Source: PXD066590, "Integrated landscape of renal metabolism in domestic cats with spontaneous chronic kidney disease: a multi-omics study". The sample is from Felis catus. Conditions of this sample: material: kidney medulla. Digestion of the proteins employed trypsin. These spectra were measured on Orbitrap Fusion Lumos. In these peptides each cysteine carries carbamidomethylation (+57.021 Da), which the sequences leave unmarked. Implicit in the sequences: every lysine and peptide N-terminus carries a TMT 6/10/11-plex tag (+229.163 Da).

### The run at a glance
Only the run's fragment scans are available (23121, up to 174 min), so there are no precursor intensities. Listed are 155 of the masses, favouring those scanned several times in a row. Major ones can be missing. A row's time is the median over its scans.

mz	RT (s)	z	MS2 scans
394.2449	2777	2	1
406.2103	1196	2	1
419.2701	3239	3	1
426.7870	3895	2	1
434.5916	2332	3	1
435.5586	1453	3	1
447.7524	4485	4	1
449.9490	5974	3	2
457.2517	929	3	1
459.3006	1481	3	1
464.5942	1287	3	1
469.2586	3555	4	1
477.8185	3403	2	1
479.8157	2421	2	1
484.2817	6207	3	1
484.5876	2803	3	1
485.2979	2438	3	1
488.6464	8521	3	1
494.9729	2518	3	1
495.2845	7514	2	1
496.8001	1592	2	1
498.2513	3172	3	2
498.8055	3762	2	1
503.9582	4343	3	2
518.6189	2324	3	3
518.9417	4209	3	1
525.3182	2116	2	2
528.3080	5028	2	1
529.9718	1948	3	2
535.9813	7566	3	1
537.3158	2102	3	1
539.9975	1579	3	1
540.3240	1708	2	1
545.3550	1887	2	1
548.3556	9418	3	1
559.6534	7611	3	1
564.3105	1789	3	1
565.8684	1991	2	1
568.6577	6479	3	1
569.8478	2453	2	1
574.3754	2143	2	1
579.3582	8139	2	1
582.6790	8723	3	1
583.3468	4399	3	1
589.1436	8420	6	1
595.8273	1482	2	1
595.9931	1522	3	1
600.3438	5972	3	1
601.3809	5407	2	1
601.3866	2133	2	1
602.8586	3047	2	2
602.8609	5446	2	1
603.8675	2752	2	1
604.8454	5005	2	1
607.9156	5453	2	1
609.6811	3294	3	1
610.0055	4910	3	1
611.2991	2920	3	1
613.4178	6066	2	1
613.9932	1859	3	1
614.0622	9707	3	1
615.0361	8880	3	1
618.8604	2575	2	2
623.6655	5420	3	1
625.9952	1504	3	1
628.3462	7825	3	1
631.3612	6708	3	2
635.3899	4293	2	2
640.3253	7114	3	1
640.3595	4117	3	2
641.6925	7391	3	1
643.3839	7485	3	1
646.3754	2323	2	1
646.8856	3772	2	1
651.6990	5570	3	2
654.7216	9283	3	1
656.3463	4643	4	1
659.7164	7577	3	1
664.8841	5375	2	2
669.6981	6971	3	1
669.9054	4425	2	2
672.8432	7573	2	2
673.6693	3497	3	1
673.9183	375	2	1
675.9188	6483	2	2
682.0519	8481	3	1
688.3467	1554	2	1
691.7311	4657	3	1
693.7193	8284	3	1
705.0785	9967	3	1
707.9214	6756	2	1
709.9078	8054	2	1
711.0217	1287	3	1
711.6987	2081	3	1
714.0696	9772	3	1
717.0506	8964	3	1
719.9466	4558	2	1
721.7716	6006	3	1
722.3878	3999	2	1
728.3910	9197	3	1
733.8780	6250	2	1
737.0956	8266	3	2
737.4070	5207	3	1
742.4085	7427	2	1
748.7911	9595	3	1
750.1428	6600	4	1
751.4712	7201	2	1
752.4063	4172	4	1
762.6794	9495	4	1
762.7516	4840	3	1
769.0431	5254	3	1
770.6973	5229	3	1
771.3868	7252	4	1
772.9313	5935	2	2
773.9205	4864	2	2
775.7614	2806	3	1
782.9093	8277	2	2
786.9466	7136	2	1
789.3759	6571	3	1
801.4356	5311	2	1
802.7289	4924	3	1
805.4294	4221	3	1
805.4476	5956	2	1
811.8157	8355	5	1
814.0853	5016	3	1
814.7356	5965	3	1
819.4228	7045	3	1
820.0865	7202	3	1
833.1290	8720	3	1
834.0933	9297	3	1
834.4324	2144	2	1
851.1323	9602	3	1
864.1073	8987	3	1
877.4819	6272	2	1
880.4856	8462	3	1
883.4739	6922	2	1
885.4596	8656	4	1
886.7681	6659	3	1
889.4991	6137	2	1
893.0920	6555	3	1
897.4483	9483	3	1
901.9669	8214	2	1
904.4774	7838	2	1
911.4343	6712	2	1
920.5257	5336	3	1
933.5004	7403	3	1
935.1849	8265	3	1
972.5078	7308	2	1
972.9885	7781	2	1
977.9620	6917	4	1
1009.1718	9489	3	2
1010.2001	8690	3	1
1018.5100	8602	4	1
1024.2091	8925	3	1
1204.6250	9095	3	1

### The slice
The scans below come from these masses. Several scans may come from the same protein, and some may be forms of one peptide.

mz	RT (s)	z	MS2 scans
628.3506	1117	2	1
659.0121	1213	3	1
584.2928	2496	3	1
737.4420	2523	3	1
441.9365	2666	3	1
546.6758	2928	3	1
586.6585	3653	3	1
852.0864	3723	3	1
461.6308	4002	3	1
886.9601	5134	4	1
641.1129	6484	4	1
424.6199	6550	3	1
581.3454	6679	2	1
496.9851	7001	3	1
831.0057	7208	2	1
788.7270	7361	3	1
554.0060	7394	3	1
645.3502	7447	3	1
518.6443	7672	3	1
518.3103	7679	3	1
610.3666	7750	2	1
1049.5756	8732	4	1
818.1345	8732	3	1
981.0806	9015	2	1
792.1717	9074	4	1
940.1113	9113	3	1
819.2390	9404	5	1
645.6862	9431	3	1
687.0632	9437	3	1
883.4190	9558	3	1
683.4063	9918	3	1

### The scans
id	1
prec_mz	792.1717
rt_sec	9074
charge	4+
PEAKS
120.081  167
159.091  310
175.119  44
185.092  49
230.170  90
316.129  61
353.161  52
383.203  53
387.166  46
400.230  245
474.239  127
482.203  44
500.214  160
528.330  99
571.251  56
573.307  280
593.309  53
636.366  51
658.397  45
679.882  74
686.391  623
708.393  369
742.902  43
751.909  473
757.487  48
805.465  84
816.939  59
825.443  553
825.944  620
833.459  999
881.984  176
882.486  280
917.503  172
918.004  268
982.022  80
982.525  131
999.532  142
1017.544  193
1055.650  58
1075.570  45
Plausible peptides:
#1 DEVLFPSWEALFSGSSEGQLKPGAR | secure, 99%
From: Thrombospondin-like N-terminal domain-containing protein (COL18A1, A0ABI7ZPG2)
Ions assigned:
- y1, 175.119
- y4, 400.230
- y5, 757.487
- y8, 1055.650
- y8++, 528.330
- y10++, 636.366
- y11++, 679.882
- y12++, 708.393
- y13++, 751.909
- y14++, 825.443
- y15++, 881.984
- y16++, 917.503
- y17++, 982.022
- b2, 474.239
- b3, 573.307
- b4, 686.391
- b5, 833.459
- b7, 1017.544
- y4-NH3, 383.203
- y13-H2O++, 742.902
- b7-H2O, 999.532
- a4, 658.397
- a5, 805.465
- PS internal, 185.092
- WE internal, 316.129
- WEA internal, 387.166
- PSWE internal, 500.214
- PSWEA internal, 571.251
- F immonium, 120.081
- W immonium, 159.091
- cleaved tag, 230.170
- y14++ isotope, 825.944
- y15++ isotope, 882.486
- y16++ isotope, 918.004
- y17++ isotope, 982.525

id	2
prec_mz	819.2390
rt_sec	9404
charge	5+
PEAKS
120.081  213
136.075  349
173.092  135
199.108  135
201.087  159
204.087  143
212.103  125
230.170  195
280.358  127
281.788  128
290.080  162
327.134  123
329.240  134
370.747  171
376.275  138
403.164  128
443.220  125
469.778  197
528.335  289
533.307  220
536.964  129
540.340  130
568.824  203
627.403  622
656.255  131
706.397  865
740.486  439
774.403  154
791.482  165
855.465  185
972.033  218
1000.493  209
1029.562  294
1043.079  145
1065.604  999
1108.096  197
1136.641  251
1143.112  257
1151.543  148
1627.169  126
Plausible peptides:
#1 VAAGVLCELAQDKEAAEAIEAEGATAPLTELLHSR | probable, 90%
From: Catenin beta 1 (CTNNB1, A0ABI7WMP4)
Ions assigned:
- y7, 855.465
- y9, 1065.604
- y9++, 533.307
- y10, 1136.641
- y10++, 568.824
- b1, 329.240
- b4, 528.335
- b5, 627.403
- b6, 740.486
- b8, 1029.562
- b14++, 972.033
- b16++, 1043.079
- b18++, 1143.112
- y15-H2O++, 774.403
- AT internal, 173.092
- EA internal, 201.087
- CE internal, 290.080
- LCE internal, 403.164
- cleaved tag, 230.170

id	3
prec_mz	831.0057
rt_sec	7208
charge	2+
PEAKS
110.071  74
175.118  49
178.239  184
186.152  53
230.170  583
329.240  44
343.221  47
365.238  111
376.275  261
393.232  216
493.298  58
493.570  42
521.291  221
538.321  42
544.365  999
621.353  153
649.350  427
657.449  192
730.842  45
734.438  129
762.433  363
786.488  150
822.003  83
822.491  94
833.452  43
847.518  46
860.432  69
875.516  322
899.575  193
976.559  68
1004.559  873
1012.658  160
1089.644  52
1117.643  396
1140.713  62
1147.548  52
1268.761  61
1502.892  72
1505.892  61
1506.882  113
Plausible peptides: unknown

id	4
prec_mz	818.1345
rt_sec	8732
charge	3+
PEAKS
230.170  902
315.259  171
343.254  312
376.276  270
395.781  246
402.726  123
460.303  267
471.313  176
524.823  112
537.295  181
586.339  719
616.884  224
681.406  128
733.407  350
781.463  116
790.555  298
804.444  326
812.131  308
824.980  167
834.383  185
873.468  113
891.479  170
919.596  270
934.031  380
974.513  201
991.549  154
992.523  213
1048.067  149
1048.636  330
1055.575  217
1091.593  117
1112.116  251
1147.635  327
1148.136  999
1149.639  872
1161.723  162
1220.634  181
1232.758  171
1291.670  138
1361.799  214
Plausible peptides:
#1 LQDFASTVEALEEGKK | secure, 99%
From: Myosin heavy chain 11 (MYH11, A0ABI7XLU1)
Ions assigned:
- y1, 376.276
- y3, 790.555
- y3++, 395.781
- y4, 919.596
- y4++, 460.303
- y5, 1048.636
- y5++, 524.823
- y6, 1161.723
- y7, 1232.758
- y7++, 616.884
- y8, 1361.799
- y8++, 681.406
- y10++, 781.463
- y11++, 824.980
- y13++, 934.031
- y14++, 991.549
- y15++, 1055.575
- b1, 343.254
- b2, 471.313
- b3, 586.339
- b4, 733.407
- b5, 804.444
- b6, 891.479
- b7, 992.523
- b8, 1091.593
- b9, 1220.634
- b10, 1291.670
- b6-H2O, 873.468
- b7-H2O, 974.513
- a1, 315.259
- precursor-H2O+++, 812.131
- cleaved tag, 230.170

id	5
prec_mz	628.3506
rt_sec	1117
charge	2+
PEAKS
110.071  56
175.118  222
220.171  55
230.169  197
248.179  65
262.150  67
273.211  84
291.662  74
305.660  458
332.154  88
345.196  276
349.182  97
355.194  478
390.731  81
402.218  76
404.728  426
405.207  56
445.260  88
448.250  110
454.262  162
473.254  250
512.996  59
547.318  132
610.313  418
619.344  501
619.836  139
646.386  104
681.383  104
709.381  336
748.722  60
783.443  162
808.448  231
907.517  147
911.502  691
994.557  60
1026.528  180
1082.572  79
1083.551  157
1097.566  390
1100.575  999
Plausible peptides:
#1 DGAHVVVSSR | secure, 99%
From: Dehydrogenase/reductase SDR family member 4 (LOC101098145, A0ABI7ZW35)
Ions assigned:
- y1, 175.118
- y2, 262.150
- y3, 349.182
- y4, 448.250
- y5, 547.318
- y6, 646.386
- y7, 783.443
- y9, 911.502
- b1, 345.196
- b2, 402.218
- b3, 473.254
- b4, 610.313
- b5, 709.381
- b5++, 355.194
- b6, 808.448
- b6++, 404.728
- b7, 907.517
- b7++, 454.262
- b8, 994.557
- y3-NH3, 332.154
- a3, 445.260
- a5, 681.383
- precursor-H2O++, 619.344
- precursor-NH3++, 619.836
- H immonium, 110.071
- cleaved tag, 230.169

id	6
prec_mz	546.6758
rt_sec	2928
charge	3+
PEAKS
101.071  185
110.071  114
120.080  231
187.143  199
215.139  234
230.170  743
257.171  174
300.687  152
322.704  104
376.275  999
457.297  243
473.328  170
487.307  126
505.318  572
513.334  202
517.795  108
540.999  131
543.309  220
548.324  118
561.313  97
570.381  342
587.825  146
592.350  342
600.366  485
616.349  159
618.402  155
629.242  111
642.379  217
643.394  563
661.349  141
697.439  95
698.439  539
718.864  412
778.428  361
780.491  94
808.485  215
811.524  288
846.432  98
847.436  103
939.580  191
Plausible peptides:
#1 QVLQLQVSHK | secure, 99%
From: Ribosome receptor lysine/proline rich domain-containing protein (RRBP1, A0ABI7VW53)
Ions assigned:
- y1, 376.275
- y2, 513.334
- y2++, 257.171
- y3, 600.366
- y3++, 300.687
- b2, 457.297
- b3, 570.381
- b4, 698.439
- b5, 811.524
- b6, 939.580
- precursor-NH3+++, 540.999
- Q immonium, 101.071
- H immonium, 110.071
- cleaved tag, 230.170

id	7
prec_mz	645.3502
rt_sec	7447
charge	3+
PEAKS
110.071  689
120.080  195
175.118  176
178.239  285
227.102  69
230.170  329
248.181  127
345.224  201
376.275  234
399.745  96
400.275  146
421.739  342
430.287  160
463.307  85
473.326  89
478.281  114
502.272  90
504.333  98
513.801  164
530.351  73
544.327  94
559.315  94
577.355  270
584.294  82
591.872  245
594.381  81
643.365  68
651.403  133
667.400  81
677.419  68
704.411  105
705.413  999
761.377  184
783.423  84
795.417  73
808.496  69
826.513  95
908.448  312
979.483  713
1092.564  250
Plausible peptides:
#1 SIFQHLAFSDVDVAR | secure, 99%
From: Kallikrein B1 (KLKB1, A0ABI7X684)
Ions assigned:
- y1, 175.118
- y3, 345.224
- y5, 559.315
- y7, 761.377
- y8, 908.448
- y9, 979.483
- y10, 1092.564
- b2, 430.287
- b3, 577.355
- b4, 705.413
- b5++, 421.739
- b6++, 478.281
- b7++, 513.801
- b12++, 795.417
- a4, 677.419
- H immonium, 110.071
- F immonium, 120.080
- cleaved tag, 230.170

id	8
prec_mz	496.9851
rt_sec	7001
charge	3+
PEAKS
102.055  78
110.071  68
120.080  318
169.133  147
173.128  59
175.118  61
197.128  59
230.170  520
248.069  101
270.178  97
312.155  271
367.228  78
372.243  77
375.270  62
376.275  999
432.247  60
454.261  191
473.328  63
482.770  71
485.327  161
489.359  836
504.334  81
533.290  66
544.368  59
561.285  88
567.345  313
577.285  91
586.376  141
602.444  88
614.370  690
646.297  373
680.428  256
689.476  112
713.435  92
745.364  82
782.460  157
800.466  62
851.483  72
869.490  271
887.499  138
Plausible peptides:
#1 AALEVSSIIK | secure, 99%
From: ADP-ribosylation factor GTPase-activating protein 3 (ARFGAP3, A0ABI7Y6S8)
Ions assigned:
- y1, 376.275
- y2, 489.359
- y3, 602.444
- y4, 689.476
- b2, 372.243
- b3, 485.327
- b4, 614.370
- b5, 713.435
- b6, 800.466
- b7, 887.499
- b6-H2O, 782.460
- b7-H2O, 869.490
- a4, 586.376
- E immonium, 102.055
- cleaved tag, 230.170

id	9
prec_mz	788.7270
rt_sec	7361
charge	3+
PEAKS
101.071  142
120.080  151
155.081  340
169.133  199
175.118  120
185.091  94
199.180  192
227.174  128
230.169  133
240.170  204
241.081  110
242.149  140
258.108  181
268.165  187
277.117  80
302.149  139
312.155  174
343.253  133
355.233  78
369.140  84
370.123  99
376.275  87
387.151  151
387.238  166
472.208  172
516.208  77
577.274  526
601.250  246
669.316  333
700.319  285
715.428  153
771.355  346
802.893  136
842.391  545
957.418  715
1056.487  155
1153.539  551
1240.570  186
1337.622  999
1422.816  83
Plausible peptides: no reliable match

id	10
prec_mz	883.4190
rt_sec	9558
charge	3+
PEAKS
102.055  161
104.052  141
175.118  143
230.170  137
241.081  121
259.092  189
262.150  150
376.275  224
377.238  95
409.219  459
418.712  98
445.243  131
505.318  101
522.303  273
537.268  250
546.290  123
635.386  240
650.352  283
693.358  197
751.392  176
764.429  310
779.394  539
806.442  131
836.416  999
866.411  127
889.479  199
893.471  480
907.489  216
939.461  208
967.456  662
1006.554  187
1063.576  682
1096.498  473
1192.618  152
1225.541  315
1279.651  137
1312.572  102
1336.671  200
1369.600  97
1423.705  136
Plausible peptides:
#1 FCLEGMEESGSEGLEELIFSR | secure, 99%
From: Cytosolic non-specific dipeptidase (CNDP2, A0ABI7X4T6)
Ions assigned:
- y1, 175.118
- y2, 262.150
- y3, 409.219
- y4, 522.303
- y5, 635.386
- y6, 764.429
- y7, 893.471
- y8, 1006.554
- y9, 1063.576
- y10, 1192.618
- y11, 1279.651
- y12, 1336.671
- y13, 1423.705
- b1, 377.238
- b2, 537.268
- b3, 650.352
- b4, 779.394
- b5, 836.416
- b6, 967.456
- b7, 1096.498
- b8, 1225.541
- b9, 1312.572
- b10, 1369.600
- a6, 939.461
- EE-H2O internal, 241.081
- EE internal, 259.092
- E immonium, 102.055
- M immonium, 104.052
- cleaved tag, 230.170

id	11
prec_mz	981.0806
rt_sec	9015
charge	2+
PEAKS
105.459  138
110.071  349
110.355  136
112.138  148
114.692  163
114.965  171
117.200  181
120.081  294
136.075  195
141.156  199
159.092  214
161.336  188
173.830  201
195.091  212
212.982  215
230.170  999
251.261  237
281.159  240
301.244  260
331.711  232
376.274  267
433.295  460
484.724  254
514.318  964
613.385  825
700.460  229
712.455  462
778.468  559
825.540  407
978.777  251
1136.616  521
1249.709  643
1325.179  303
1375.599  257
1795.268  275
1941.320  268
Plausible peptides:
#1 VGQVVLSGVDTMLGK | secure, 99%
From: Perilipin (PLIN3, A0ABI8AS21)
Ions assigned:
- y1, 376.274
- y2, 433.295
- y5, 778.468
- y9, 1136.616
- y10, 1249.709
- b3, 514.318
- b4, 613.385
- b5, 712.455
- b6, 825.540
- a1, 301.244
- cleaved tag, 230.170

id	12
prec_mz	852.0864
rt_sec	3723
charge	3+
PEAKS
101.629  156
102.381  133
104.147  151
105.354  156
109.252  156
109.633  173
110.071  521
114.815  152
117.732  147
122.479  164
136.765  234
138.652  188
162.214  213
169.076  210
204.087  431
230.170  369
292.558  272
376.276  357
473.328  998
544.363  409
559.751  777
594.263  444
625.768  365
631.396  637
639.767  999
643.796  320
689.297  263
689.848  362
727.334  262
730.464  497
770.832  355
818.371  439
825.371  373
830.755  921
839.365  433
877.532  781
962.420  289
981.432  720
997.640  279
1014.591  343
Plausible peptides:
#1 AEDSGEYHCVYHFVSAPK | secure, 99%
From: Ig-like domain-containing protein (NPTN, A0ABI8A4P9)
Ions assigned:
- y1, 376.276
- y2, 473.328
- y3, 544.363
- y4, 631.396
- y5, 730.464
- y6, 877.532
- y7, 1014.591
- b6, 818.371
- b7, 981.432
- b8++, 559.751
- b9++, 639.767
- b10++, 689.297
- b11++, 770.832
- b12++, 839.365
- b14++, 962.420
- H immonium, 110.071
- cleaved tag, 230.170

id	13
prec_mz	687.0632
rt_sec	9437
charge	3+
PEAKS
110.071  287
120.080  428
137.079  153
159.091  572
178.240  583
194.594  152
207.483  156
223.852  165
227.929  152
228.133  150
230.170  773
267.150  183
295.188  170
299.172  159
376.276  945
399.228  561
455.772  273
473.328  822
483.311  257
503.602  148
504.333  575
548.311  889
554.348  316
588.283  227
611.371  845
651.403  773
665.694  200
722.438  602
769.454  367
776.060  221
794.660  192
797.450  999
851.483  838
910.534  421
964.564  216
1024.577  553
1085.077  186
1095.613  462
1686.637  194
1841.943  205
Plausible peptides:
#1 GPVAGWLNALEAFQK | secure, 99%
From: Cytosolic non-specific dipeptidase (CNDP2, A0ABI7X4T6)
Ions assigned:
- y1, 376.276
- y2, 504.333
- y3, 651.403
- y4, 722.438
- y5, 851.483
- y6, 964.564
- b3, 483.311
- b4, 554.348
- b5, 611.371
- b6, 797.450
- b7, 910.534
- b8, 1024.577
- b9, 1095.613
- a6, 769.454
- LN internal, 228.133
- LNA internal, 299.172
- F immonium, 120.080
- W immonium, 159.091
- cleaved tag, 230.170

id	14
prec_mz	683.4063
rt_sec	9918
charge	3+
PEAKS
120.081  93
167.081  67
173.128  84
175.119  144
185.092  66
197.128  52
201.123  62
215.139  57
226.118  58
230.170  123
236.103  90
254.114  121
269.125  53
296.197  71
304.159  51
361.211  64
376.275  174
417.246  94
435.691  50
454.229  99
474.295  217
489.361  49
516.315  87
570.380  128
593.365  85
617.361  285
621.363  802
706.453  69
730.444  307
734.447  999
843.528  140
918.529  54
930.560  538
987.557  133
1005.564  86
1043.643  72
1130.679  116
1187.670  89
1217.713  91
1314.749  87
Plausible peptides:
#1 MIFIPSSISLLTVLER | secure, 99%
From: Estradiol 17-beta-dehydrogenase 11 (HSD17B11, A0ABI7YT03)
Ions assigned:
- y1, 175.119
- y2, 304.159
- y3, 417.246
- y4, 516.315
- y5, 617.361
- y6, 730.444
- y7, 843.528
- y8, 930.560
- y9, 1043.643
- y10, 1130.679
- y11, 1217.713
- y12, 1314.749
- b1, 361.211
- b2, 474.295
- b3, 621.363
- b4, 734.447
- b6, 918.529
- b7, 1005.564
- b7-H2O, 987.557
- b9-H2O, 1187.670
- a3, 593.365
- a4, 706.453
- PS-H2O internal, 167.081
- SI-CO internal, 173.128
- PS internal, 185.092
- LT-H2O internal, 197.128
- SI internal, 201.123
- LT internal, 215.139
- F immonium, 120.081
- cleaved tag, 230.170

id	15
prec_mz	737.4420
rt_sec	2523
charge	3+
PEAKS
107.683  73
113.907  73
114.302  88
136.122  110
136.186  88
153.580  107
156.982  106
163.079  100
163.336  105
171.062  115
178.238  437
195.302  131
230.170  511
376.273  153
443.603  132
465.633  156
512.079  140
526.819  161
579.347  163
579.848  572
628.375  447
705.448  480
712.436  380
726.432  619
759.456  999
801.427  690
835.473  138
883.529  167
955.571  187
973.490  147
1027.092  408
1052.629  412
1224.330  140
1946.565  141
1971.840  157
Plausible peptides:
#1 ASGQLDKPPVPSQAK | probable, 90%
From: Rab-GAP TBC domain-containing protein (TBC1D10A, A0ABI7YQQ4)
Ions assigned:
- y1, 376.273
- y5, 759.456
- y7, 955.571
- y8, 1052.629
- y8++, 526.819
- y9++, 705.448
- y12++, 883.529
- b6, 801.427
- b7++, 579.848
- b8++, 628.375
- b10++, 726.432
- cleaved tag, 230.170

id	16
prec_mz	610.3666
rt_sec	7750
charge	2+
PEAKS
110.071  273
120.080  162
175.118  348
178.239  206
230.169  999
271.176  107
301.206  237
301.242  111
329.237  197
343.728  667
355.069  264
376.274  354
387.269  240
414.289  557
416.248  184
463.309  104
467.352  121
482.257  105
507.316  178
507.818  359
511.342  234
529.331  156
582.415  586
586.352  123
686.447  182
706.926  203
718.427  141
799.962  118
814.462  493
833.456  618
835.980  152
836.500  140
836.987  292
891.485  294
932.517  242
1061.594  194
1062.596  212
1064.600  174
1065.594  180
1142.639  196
Plausible peptides: none found

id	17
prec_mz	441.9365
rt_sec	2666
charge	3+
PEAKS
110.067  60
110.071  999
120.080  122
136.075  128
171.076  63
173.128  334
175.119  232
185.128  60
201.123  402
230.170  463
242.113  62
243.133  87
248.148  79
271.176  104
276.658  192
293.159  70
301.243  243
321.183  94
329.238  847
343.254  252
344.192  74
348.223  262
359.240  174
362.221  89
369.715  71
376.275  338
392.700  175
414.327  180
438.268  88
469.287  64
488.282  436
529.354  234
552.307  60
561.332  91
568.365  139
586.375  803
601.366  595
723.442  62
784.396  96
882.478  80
Plausible peptides:
#1 VISGHLEALR | secure, 99%
From: Malonyl-CoA:ACP transacylase (MAT) domain-containing protein (MCAT, A0ABI7ZQP1)
Ions assigned:
- y1, 175.119
- y3, 359.240
- y4, 488.282
- y5, 601.366
- y6++, 369.715
- y8, 882.478
- b1, 329.238
- b3, 529.354
- b4, 586.375
- b5++, 362.221
- y2-NH3, 271.176
- b4-H2O, 568.365
- a1, 301.243
- a2, 414.327
- IS-CO internal, 173.128
- AL internal, 185.128
- IS internal, 201.123
- LE internal, 243.133
- H immonium, 110.071
- cleaved tag, 230.170

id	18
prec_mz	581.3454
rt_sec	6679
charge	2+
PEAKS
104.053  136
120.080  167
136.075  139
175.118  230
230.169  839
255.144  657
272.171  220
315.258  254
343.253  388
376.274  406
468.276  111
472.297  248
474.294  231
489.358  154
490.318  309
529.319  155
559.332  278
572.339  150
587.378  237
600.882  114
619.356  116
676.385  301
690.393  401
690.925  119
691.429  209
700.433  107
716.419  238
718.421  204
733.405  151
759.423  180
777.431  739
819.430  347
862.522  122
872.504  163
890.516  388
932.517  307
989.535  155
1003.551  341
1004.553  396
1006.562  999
Plausible peptides:
#1 LEGFTLPR | secure, 99%
From: Xanthine dehydrogenase/oxidase (XDH, Q9MYW6)
Ions assigned:
- y1, 175.118
- y2, 272.171
- y6, 690.393
- y7, 819.430
- b1, 343.253
- b2, 472.297
- b3, 529.319
- b4, 676.385
- b5, 777.431
- b6, 890.516
- y2-NH3, 255.144
- b5-H2O, 759.423
- b6-H2O, 872.504
- a1, 315.258
- a6, 862.522
- precursor-H2O++, 572.339
- F immonium, 120.080
- cleaved tag, 230.169

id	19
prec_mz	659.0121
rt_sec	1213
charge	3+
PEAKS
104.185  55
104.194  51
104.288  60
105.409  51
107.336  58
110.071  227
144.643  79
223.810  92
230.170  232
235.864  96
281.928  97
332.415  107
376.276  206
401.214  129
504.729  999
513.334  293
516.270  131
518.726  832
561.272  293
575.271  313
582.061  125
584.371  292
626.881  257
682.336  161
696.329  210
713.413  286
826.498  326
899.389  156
Plausible peptides: no reliable match

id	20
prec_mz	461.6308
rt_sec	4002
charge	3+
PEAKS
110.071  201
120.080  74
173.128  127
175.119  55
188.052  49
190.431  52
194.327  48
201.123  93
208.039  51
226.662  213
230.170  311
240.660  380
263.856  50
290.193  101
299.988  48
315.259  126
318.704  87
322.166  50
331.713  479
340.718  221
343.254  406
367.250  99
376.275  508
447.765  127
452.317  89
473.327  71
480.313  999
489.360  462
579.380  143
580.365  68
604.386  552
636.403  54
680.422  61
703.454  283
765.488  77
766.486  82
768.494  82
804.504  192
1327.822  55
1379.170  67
Plausible peptides:
#1 IHVTVDLK | secure, 99%
From: GDP-mannose 4,6-dehydratase (GMDS, A0ABI7ZTM2)
Ions assigned:
- y1, 376.275
- y2, 489.360
- y3, 604.386
- y4, 703.454
- y5, 804.504
- b1, 343.254
- b2, 480.313
- b2++, 240.660
- b3, 579.380
- b3++, 290.193
- b4, 680.422
- b4++, 340.718
- b6++, 447.765
- b4-H2O++, 331.713
- a1, 315.259
- a2, 452.317
- VT-CO internal, 173.128
- VT internal, 201.123
- H immonium, 110.071
- cleaved tag, 230.170

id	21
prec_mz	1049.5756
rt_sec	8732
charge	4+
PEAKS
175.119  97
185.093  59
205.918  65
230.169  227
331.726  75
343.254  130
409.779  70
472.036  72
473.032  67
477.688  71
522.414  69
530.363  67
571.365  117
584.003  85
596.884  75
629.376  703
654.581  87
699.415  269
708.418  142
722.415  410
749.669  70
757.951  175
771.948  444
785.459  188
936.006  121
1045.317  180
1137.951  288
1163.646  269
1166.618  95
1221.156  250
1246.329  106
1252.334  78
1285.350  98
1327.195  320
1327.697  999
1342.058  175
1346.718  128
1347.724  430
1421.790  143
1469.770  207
Plausible peptides:
#1 LVEVDKDWVPDDTNASLYVRPVIIGNEPSLGVAR | probable, 90%
From: Branched-chain-amino-acid aminotransferase (BCAT2, A0ABI8AA92)
Ions assigned:
- y1, 175.119
- y7, 699.415
- y22++, 1163.646
- y23++, 1221.156
- y25++, 1327.195
- y27++, 1469.770
- b1, 343.254
- b3, 571.365
- b5, 785.459
- b7++, 629.376
- b8++, 722.415
- b9++, 771.948
- precursor-NH3++++, 1045.317
- PS internal, 185.093
- cleaved tag, 230.169

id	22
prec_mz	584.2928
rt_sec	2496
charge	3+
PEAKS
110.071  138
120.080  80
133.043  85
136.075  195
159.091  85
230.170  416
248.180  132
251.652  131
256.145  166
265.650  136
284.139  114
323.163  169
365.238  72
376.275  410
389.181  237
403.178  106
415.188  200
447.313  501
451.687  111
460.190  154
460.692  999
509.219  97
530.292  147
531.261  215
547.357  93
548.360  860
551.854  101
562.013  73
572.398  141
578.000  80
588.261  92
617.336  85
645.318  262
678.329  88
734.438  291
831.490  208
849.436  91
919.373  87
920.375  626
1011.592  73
Plausible peptides:
#1 YHDCDPWTAK | secure, 99%
From: Sodium-coupled monocarboxylate transporter 1 (SLC5A8, A0ABI7Y6W7)
Ions assigned:
- y1, 376.275
- y2, 447.313
- y3, 548.360
- y4, 734.438
- y5, 831.490
- b2, 530.292
- b2++, 265.650
- b3, 645.318
- b3++, 323.163
- b4++, 403.178
- b5, 920.375
- b5++, 460.692
- b6++, 509.219
- b5-H2O++, 451.687
- a1, 365.238
- PW-CO internal, 256.145
- PW internal, 284.139
- H immonium, 110.071
- C(cam) immonium, 133.043
- Y immonium, 136.075
- W immonium, 159.091
- cleaved tag, 230.170

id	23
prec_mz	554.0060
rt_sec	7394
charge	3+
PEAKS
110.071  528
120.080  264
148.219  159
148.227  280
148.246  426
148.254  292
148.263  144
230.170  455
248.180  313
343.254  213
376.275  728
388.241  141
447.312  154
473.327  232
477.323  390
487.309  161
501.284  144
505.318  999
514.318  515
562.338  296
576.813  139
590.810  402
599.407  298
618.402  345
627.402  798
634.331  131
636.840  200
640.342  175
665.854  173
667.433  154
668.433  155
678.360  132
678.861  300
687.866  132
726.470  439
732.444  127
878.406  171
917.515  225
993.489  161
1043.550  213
Plausible peptides:
#1 LGNLVTNTLEK | secure, 99%
From: BRO1 domain-containing protein BROX (BROX, A0ABI7W6V4)
Ions assigned:
- y1, 376.275
- y2, 505.318
- y3, 618.402
- b1, 343.254
- b3, 514.318
- b4, 627.402
- b5, 726.470
- y2-H2O, 487.309
- y6-NH3, 917.515
- a4, 599.407
- cleaved tag, 230.170

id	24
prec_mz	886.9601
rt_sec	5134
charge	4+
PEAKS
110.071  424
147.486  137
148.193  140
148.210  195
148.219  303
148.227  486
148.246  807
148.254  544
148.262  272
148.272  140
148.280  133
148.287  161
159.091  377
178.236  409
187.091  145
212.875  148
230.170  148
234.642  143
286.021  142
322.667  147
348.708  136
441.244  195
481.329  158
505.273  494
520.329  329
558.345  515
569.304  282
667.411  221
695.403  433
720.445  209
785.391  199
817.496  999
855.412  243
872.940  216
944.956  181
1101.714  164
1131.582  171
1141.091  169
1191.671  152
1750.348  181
Plausible peptides:
#1 AAVSHWQQQSYLDSGIHSGATTTAPSLSGK selected as M+1 | uncertain, 50%
#2 AAVSHWQQQ[Deamidated]SYLDSGIHSGATTTAPSLSGK | outside chance, 30%
The 1 Da shift has two readings: isotope or deamidation.
From: Catenin beta 1 (CTNNB1, A0ABI7WMP4)
Ions assigned, assuming the first:
- y3, 520.329
- y5, 720.445
- y6, 817.496
- y10, 1191.671
- b4, 558.345
- b5, 695.403
- b6++, 441.244
- b7++, 505.273
- b8++, 569.304
- y21-NH3++, 1131.582
- a5, 667.411
- H immonium, 110.071
- W immonium, 159.091
- cleaved tag, 230.170

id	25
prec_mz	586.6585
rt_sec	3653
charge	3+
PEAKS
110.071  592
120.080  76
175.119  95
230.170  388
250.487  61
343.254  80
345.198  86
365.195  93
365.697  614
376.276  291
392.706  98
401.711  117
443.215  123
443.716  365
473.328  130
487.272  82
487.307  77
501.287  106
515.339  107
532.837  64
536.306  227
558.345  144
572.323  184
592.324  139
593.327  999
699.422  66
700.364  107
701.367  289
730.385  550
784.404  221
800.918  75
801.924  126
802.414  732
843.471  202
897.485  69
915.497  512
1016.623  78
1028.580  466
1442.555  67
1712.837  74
Plausible peptides:
#1 DVGAETLLHGCK | secure, 99%
From: Cytosolic non-specific dipeptidase (CNDP2, A0ABI7X4T6)
Ions assigned:
- y1, 376.276
- y2, 536.306
- y3, 593.327
- y4, 730.385
- y4++, 365.697
- y5, 843.471
- b1, 345.198
- b3, 501.287
- b4, 572.323
- b5, 701.367
- b6, 802.414
- b7, 915.497
- b8, 1028.580
- b6-H2O, 784.404
- b7-H2O, 897.485
- H immonium, 110.071
- cleaved tag, 230.170

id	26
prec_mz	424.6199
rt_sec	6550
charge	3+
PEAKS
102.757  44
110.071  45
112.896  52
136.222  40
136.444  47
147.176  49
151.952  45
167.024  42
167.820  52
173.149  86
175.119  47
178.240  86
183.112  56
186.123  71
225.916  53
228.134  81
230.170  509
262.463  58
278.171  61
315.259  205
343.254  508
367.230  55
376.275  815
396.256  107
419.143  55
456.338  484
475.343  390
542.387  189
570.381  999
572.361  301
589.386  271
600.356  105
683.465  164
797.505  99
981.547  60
Plausible peptides:
#1 ILNINVK | secure, 98%
From: Dehydrogenase/reductase SDR family member 4 (LOC101098145, A0ABI7ZW35)
Ions assigned:
- y1, 376.275
- y2, 475.343
- y3, 589.386
- b1, 343.254
- b2, 456.338
- b3, 570.381
- b4, 683.465
- b5, 797.505
- y3-NH3, 572.361
- a1, 315.259
- a3, 542.387
- LN internal, 228.134
- cleaved tag, 230.170

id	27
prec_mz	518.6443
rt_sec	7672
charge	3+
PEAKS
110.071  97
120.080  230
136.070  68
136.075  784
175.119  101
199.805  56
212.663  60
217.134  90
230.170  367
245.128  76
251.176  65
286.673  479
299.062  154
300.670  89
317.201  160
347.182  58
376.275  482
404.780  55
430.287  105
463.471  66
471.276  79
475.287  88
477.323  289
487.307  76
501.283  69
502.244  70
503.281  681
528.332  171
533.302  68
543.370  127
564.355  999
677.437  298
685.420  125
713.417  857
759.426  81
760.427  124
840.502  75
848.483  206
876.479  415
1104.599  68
Plausible peptides:
#1 SWPLYLSTK selected as M+1 | secure, 99%
From: Isocitrate dehydrogenase [NADP] (IDH1, A0ABI7YFB6)
Ions assigned:
- y1, 376.275
- y2, 477.323
- y3, 564.355
- y4, 677.437
- y5, 840.502
- b1, 317.201
- b2, 503.281
- b4, 713.417
- b5, 876.479
- a2, 475.287
- a4, 685.420
- a5, 848.483
- Y immonium, 136.075
- cleaved tag, 230.170

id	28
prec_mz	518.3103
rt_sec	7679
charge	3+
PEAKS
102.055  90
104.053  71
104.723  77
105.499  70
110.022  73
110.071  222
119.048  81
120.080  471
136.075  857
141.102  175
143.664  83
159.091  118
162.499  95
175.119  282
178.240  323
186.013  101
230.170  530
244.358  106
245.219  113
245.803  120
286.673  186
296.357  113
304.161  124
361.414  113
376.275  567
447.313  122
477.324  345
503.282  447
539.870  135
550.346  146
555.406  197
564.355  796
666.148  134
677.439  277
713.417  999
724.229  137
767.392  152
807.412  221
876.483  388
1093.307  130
Plausible peptides:
#1 SWPLYLSTK | secure, 99%
From: Isocitrate dehydrogenase [NADP] (IDH1, A0ABI7YFB6)
Ions assigned:
- y1, 376.275
- y2, 477.324
- y3, 564.355
- y4, 677.439
- b2, 503.282
- b4, 713.417
- b5, 876.483
- Y immonium, 136.075
- W immonium, 159.091
- cleaved tag, 230.170

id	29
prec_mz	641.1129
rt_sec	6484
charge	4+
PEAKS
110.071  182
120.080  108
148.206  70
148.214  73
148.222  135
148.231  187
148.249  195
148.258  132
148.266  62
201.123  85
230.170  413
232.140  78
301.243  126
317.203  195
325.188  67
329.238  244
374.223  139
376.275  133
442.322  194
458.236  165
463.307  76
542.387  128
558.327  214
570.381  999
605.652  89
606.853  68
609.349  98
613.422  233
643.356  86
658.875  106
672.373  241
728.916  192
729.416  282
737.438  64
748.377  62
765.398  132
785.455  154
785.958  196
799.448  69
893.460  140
Plausible peptides:
#1 LQGDKDPMLIVQGHLPEGR | secure, 99%
From: Single Ig and TIR domain containing (SIGIRR, A0ABI7W4B1)
Ions assigned:
- y2, 232.140
- y4, 458.236
- y7, 765.398
- y8, 893.460
- b4, 643.356
- b6++, 558.327
- b7++, 606.853
- b8++, 672.373
- b9++, 728.916
- b10++, 785.455
- y7-NH3, 748.377
- H immonium, 110.071
- cleaved tag, 230.170
- b9++ isotope, 729.416
- b10++ isotope, 785.958

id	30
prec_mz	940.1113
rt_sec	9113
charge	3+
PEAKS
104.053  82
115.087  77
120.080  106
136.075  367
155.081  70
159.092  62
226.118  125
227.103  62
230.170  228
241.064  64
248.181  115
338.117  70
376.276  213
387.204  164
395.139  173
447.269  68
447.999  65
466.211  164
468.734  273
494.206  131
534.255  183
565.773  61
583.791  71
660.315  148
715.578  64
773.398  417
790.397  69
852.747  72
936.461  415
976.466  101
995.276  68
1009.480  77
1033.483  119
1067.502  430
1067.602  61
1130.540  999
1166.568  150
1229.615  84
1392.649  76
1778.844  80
Plausible peptides:
#1 DNSNLYMVMEYVPGGEMFSHLR | secure, 99%
From: cAMP-dependent protein kinase catalytic subunit alpha (PRKACA, A0ABI8AT58)
Ions assigned:
- y6, 790.397
- y8, 976.466
- y9, 1033.483
- y10, 1130.540
- y10++, 565.773
- y11, 1229.615
- b4, 660.315
- b5, 773.398
- b6, 936.461
- b7, 1067.502
- b8, 1166.568
- PG internal, 155.081
- M immonium, 104.053
- F immonium, 120.080
- Y immonium, 136.075
- cleaved tag, 230.170

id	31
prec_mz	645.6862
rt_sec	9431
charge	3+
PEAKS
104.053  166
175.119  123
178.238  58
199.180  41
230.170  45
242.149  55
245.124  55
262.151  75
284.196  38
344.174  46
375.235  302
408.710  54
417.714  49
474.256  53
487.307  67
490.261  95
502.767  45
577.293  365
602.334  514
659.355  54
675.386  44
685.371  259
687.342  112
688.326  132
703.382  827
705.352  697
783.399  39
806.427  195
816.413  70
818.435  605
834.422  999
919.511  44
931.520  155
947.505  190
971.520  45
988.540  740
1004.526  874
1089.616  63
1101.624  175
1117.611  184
Plausible peptides:
#1 GSLDTMLGLLQSDLSR | secure, 99%
From: Solute carrier family 5 member 2 (SLC5A2, A0ABI7Y3G9)
Ions assigned:
- y1, 175.119
- y2, 262.151
- y3, 375.235
- y4, 490.261
- y5, 577.293
- y6, 705.352
- y7, 818.435
- y8, 931.520
- y9, 988.540
- y10, 1101.624
- b3, 487.307
- b4, 602.334
- b5, 703.382
- b6, 834.422
- b7, 947.505
- b8, 1004.526
- b9, 1117.611
- y2-NH3, 245.124
- y6-H2O, 687.342
- y6-NH3, 688.326
- y6-H2O++, 344.174
- y9-NH3, 971.520
- b5-H2O, 685.371
- b6-H2O, 816.413
- a5, 675.386
- a6, 806.427
- a7, 919.511
- a9, 1089.616
- LQ internal, 242.149
- LGL internal, 284.196
- M immonium, 104.053
- cleaved tag, 230.170

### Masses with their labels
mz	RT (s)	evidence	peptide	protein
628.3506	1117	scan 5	DGAHVVVSSR	Dehydrogenase/reductase SDR family member 4 (A0ABI7ZW35)
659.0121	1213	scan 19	unassigned	-
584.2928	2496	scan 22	YHDCDPWTAK	SLC5A8
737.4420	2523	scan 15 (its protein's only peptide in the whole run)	ASGQLDKPPVPSQAK	TBC1D10A (rests on one peptide)
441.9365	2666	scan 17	VISGHLEALR	MCAT
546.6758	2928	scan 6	QVLQLQVSHK	RRBP1
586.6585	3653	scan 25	DVGAETLLHGCK	CNDP2
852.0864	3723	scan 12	AEDSGEYHCVYHFVSAPK	NPTN
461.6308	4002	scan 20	IHVTVDLK	GMDS
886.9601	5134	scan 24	AAVSHWQQQSYLDSGIHSGATTTAPSLSGK selected as M+1 (uncertain)	CTNNB1
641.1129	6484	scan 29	LQGDKDPMLIVQGHLPEGR	SIGIRR
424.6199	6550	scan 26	ILNINVK	Dehydrogenase/reductase SDR family member 4 (A0ABI7ZW35)
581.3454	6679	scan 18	LEGFTLPR	XDH
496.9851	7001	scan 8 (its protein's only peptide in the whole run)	AALEVSSIIK	ARFGAP3 (rests on one peptide)
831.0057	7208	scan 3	unassigned	-
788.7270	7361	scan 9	unassigned	-
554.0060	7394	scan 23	LGNLVTNTLEK	BROX
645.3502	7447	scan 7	SIFQHLAFSDVDVAR	KLKB1
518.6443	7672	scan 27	SWPLYLSTK selected as M+1	IDH1
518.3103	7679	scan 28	SWPLYLSTK	IDH1
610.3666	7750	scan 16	unassigned	-
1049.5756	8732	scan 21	LVEVDKDWVPDDTNASLYVRPVIIGNEPSLGVAR	BCAT2
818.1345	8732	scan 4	LQDFASTVEALEEGKK	MYH11
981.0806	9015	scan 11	VGQVVLSGVDTMLGK	PLIN3
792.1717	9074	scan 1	DEVLFPSWEALFSGSSEGQLKPGAR	COL18A1
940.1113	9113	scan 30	DNSNLYMVMEYVPGGEMFSHLR	PRKACA
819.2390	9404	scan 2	VAAGVLCELAQDKEAAEAIEAEGATAPLTELLHSR	CTNNB1
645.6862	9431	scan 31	GSLDTMLGLLQSDLSR	SLC5A2
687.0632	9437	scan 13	GPVAGWLNALEAFQK	CNDP2
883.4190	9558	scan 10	FCLEGMEESGSEGLEELIFSR	CNDP2
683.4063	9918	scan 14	MIFIPSSISLLTVLER	HSD17B11

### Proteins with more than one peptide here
- Scans 2 and 24: 2 peptides of Catenin beta 1 (CTNNB1, A0ABI7WMP4). These scans cover residues 20-49 and 615-649 of its 783 residues.
- Scans 5 and 26: 2 peptides of Dehydrogenase/reductase SDR family member 4 (LOC101098145, A0ABI7ZW35). These scans cover residues 56-65 and 138-144 of its 307 residues.
- Scans 10, 13 and 25: 3 peptides of Cytosolic non-specific dipeptidase (CNDP2, A0ABI7X4T6). These scans cover residues 135-149, 160-180 and 290-301 of its 475 residues.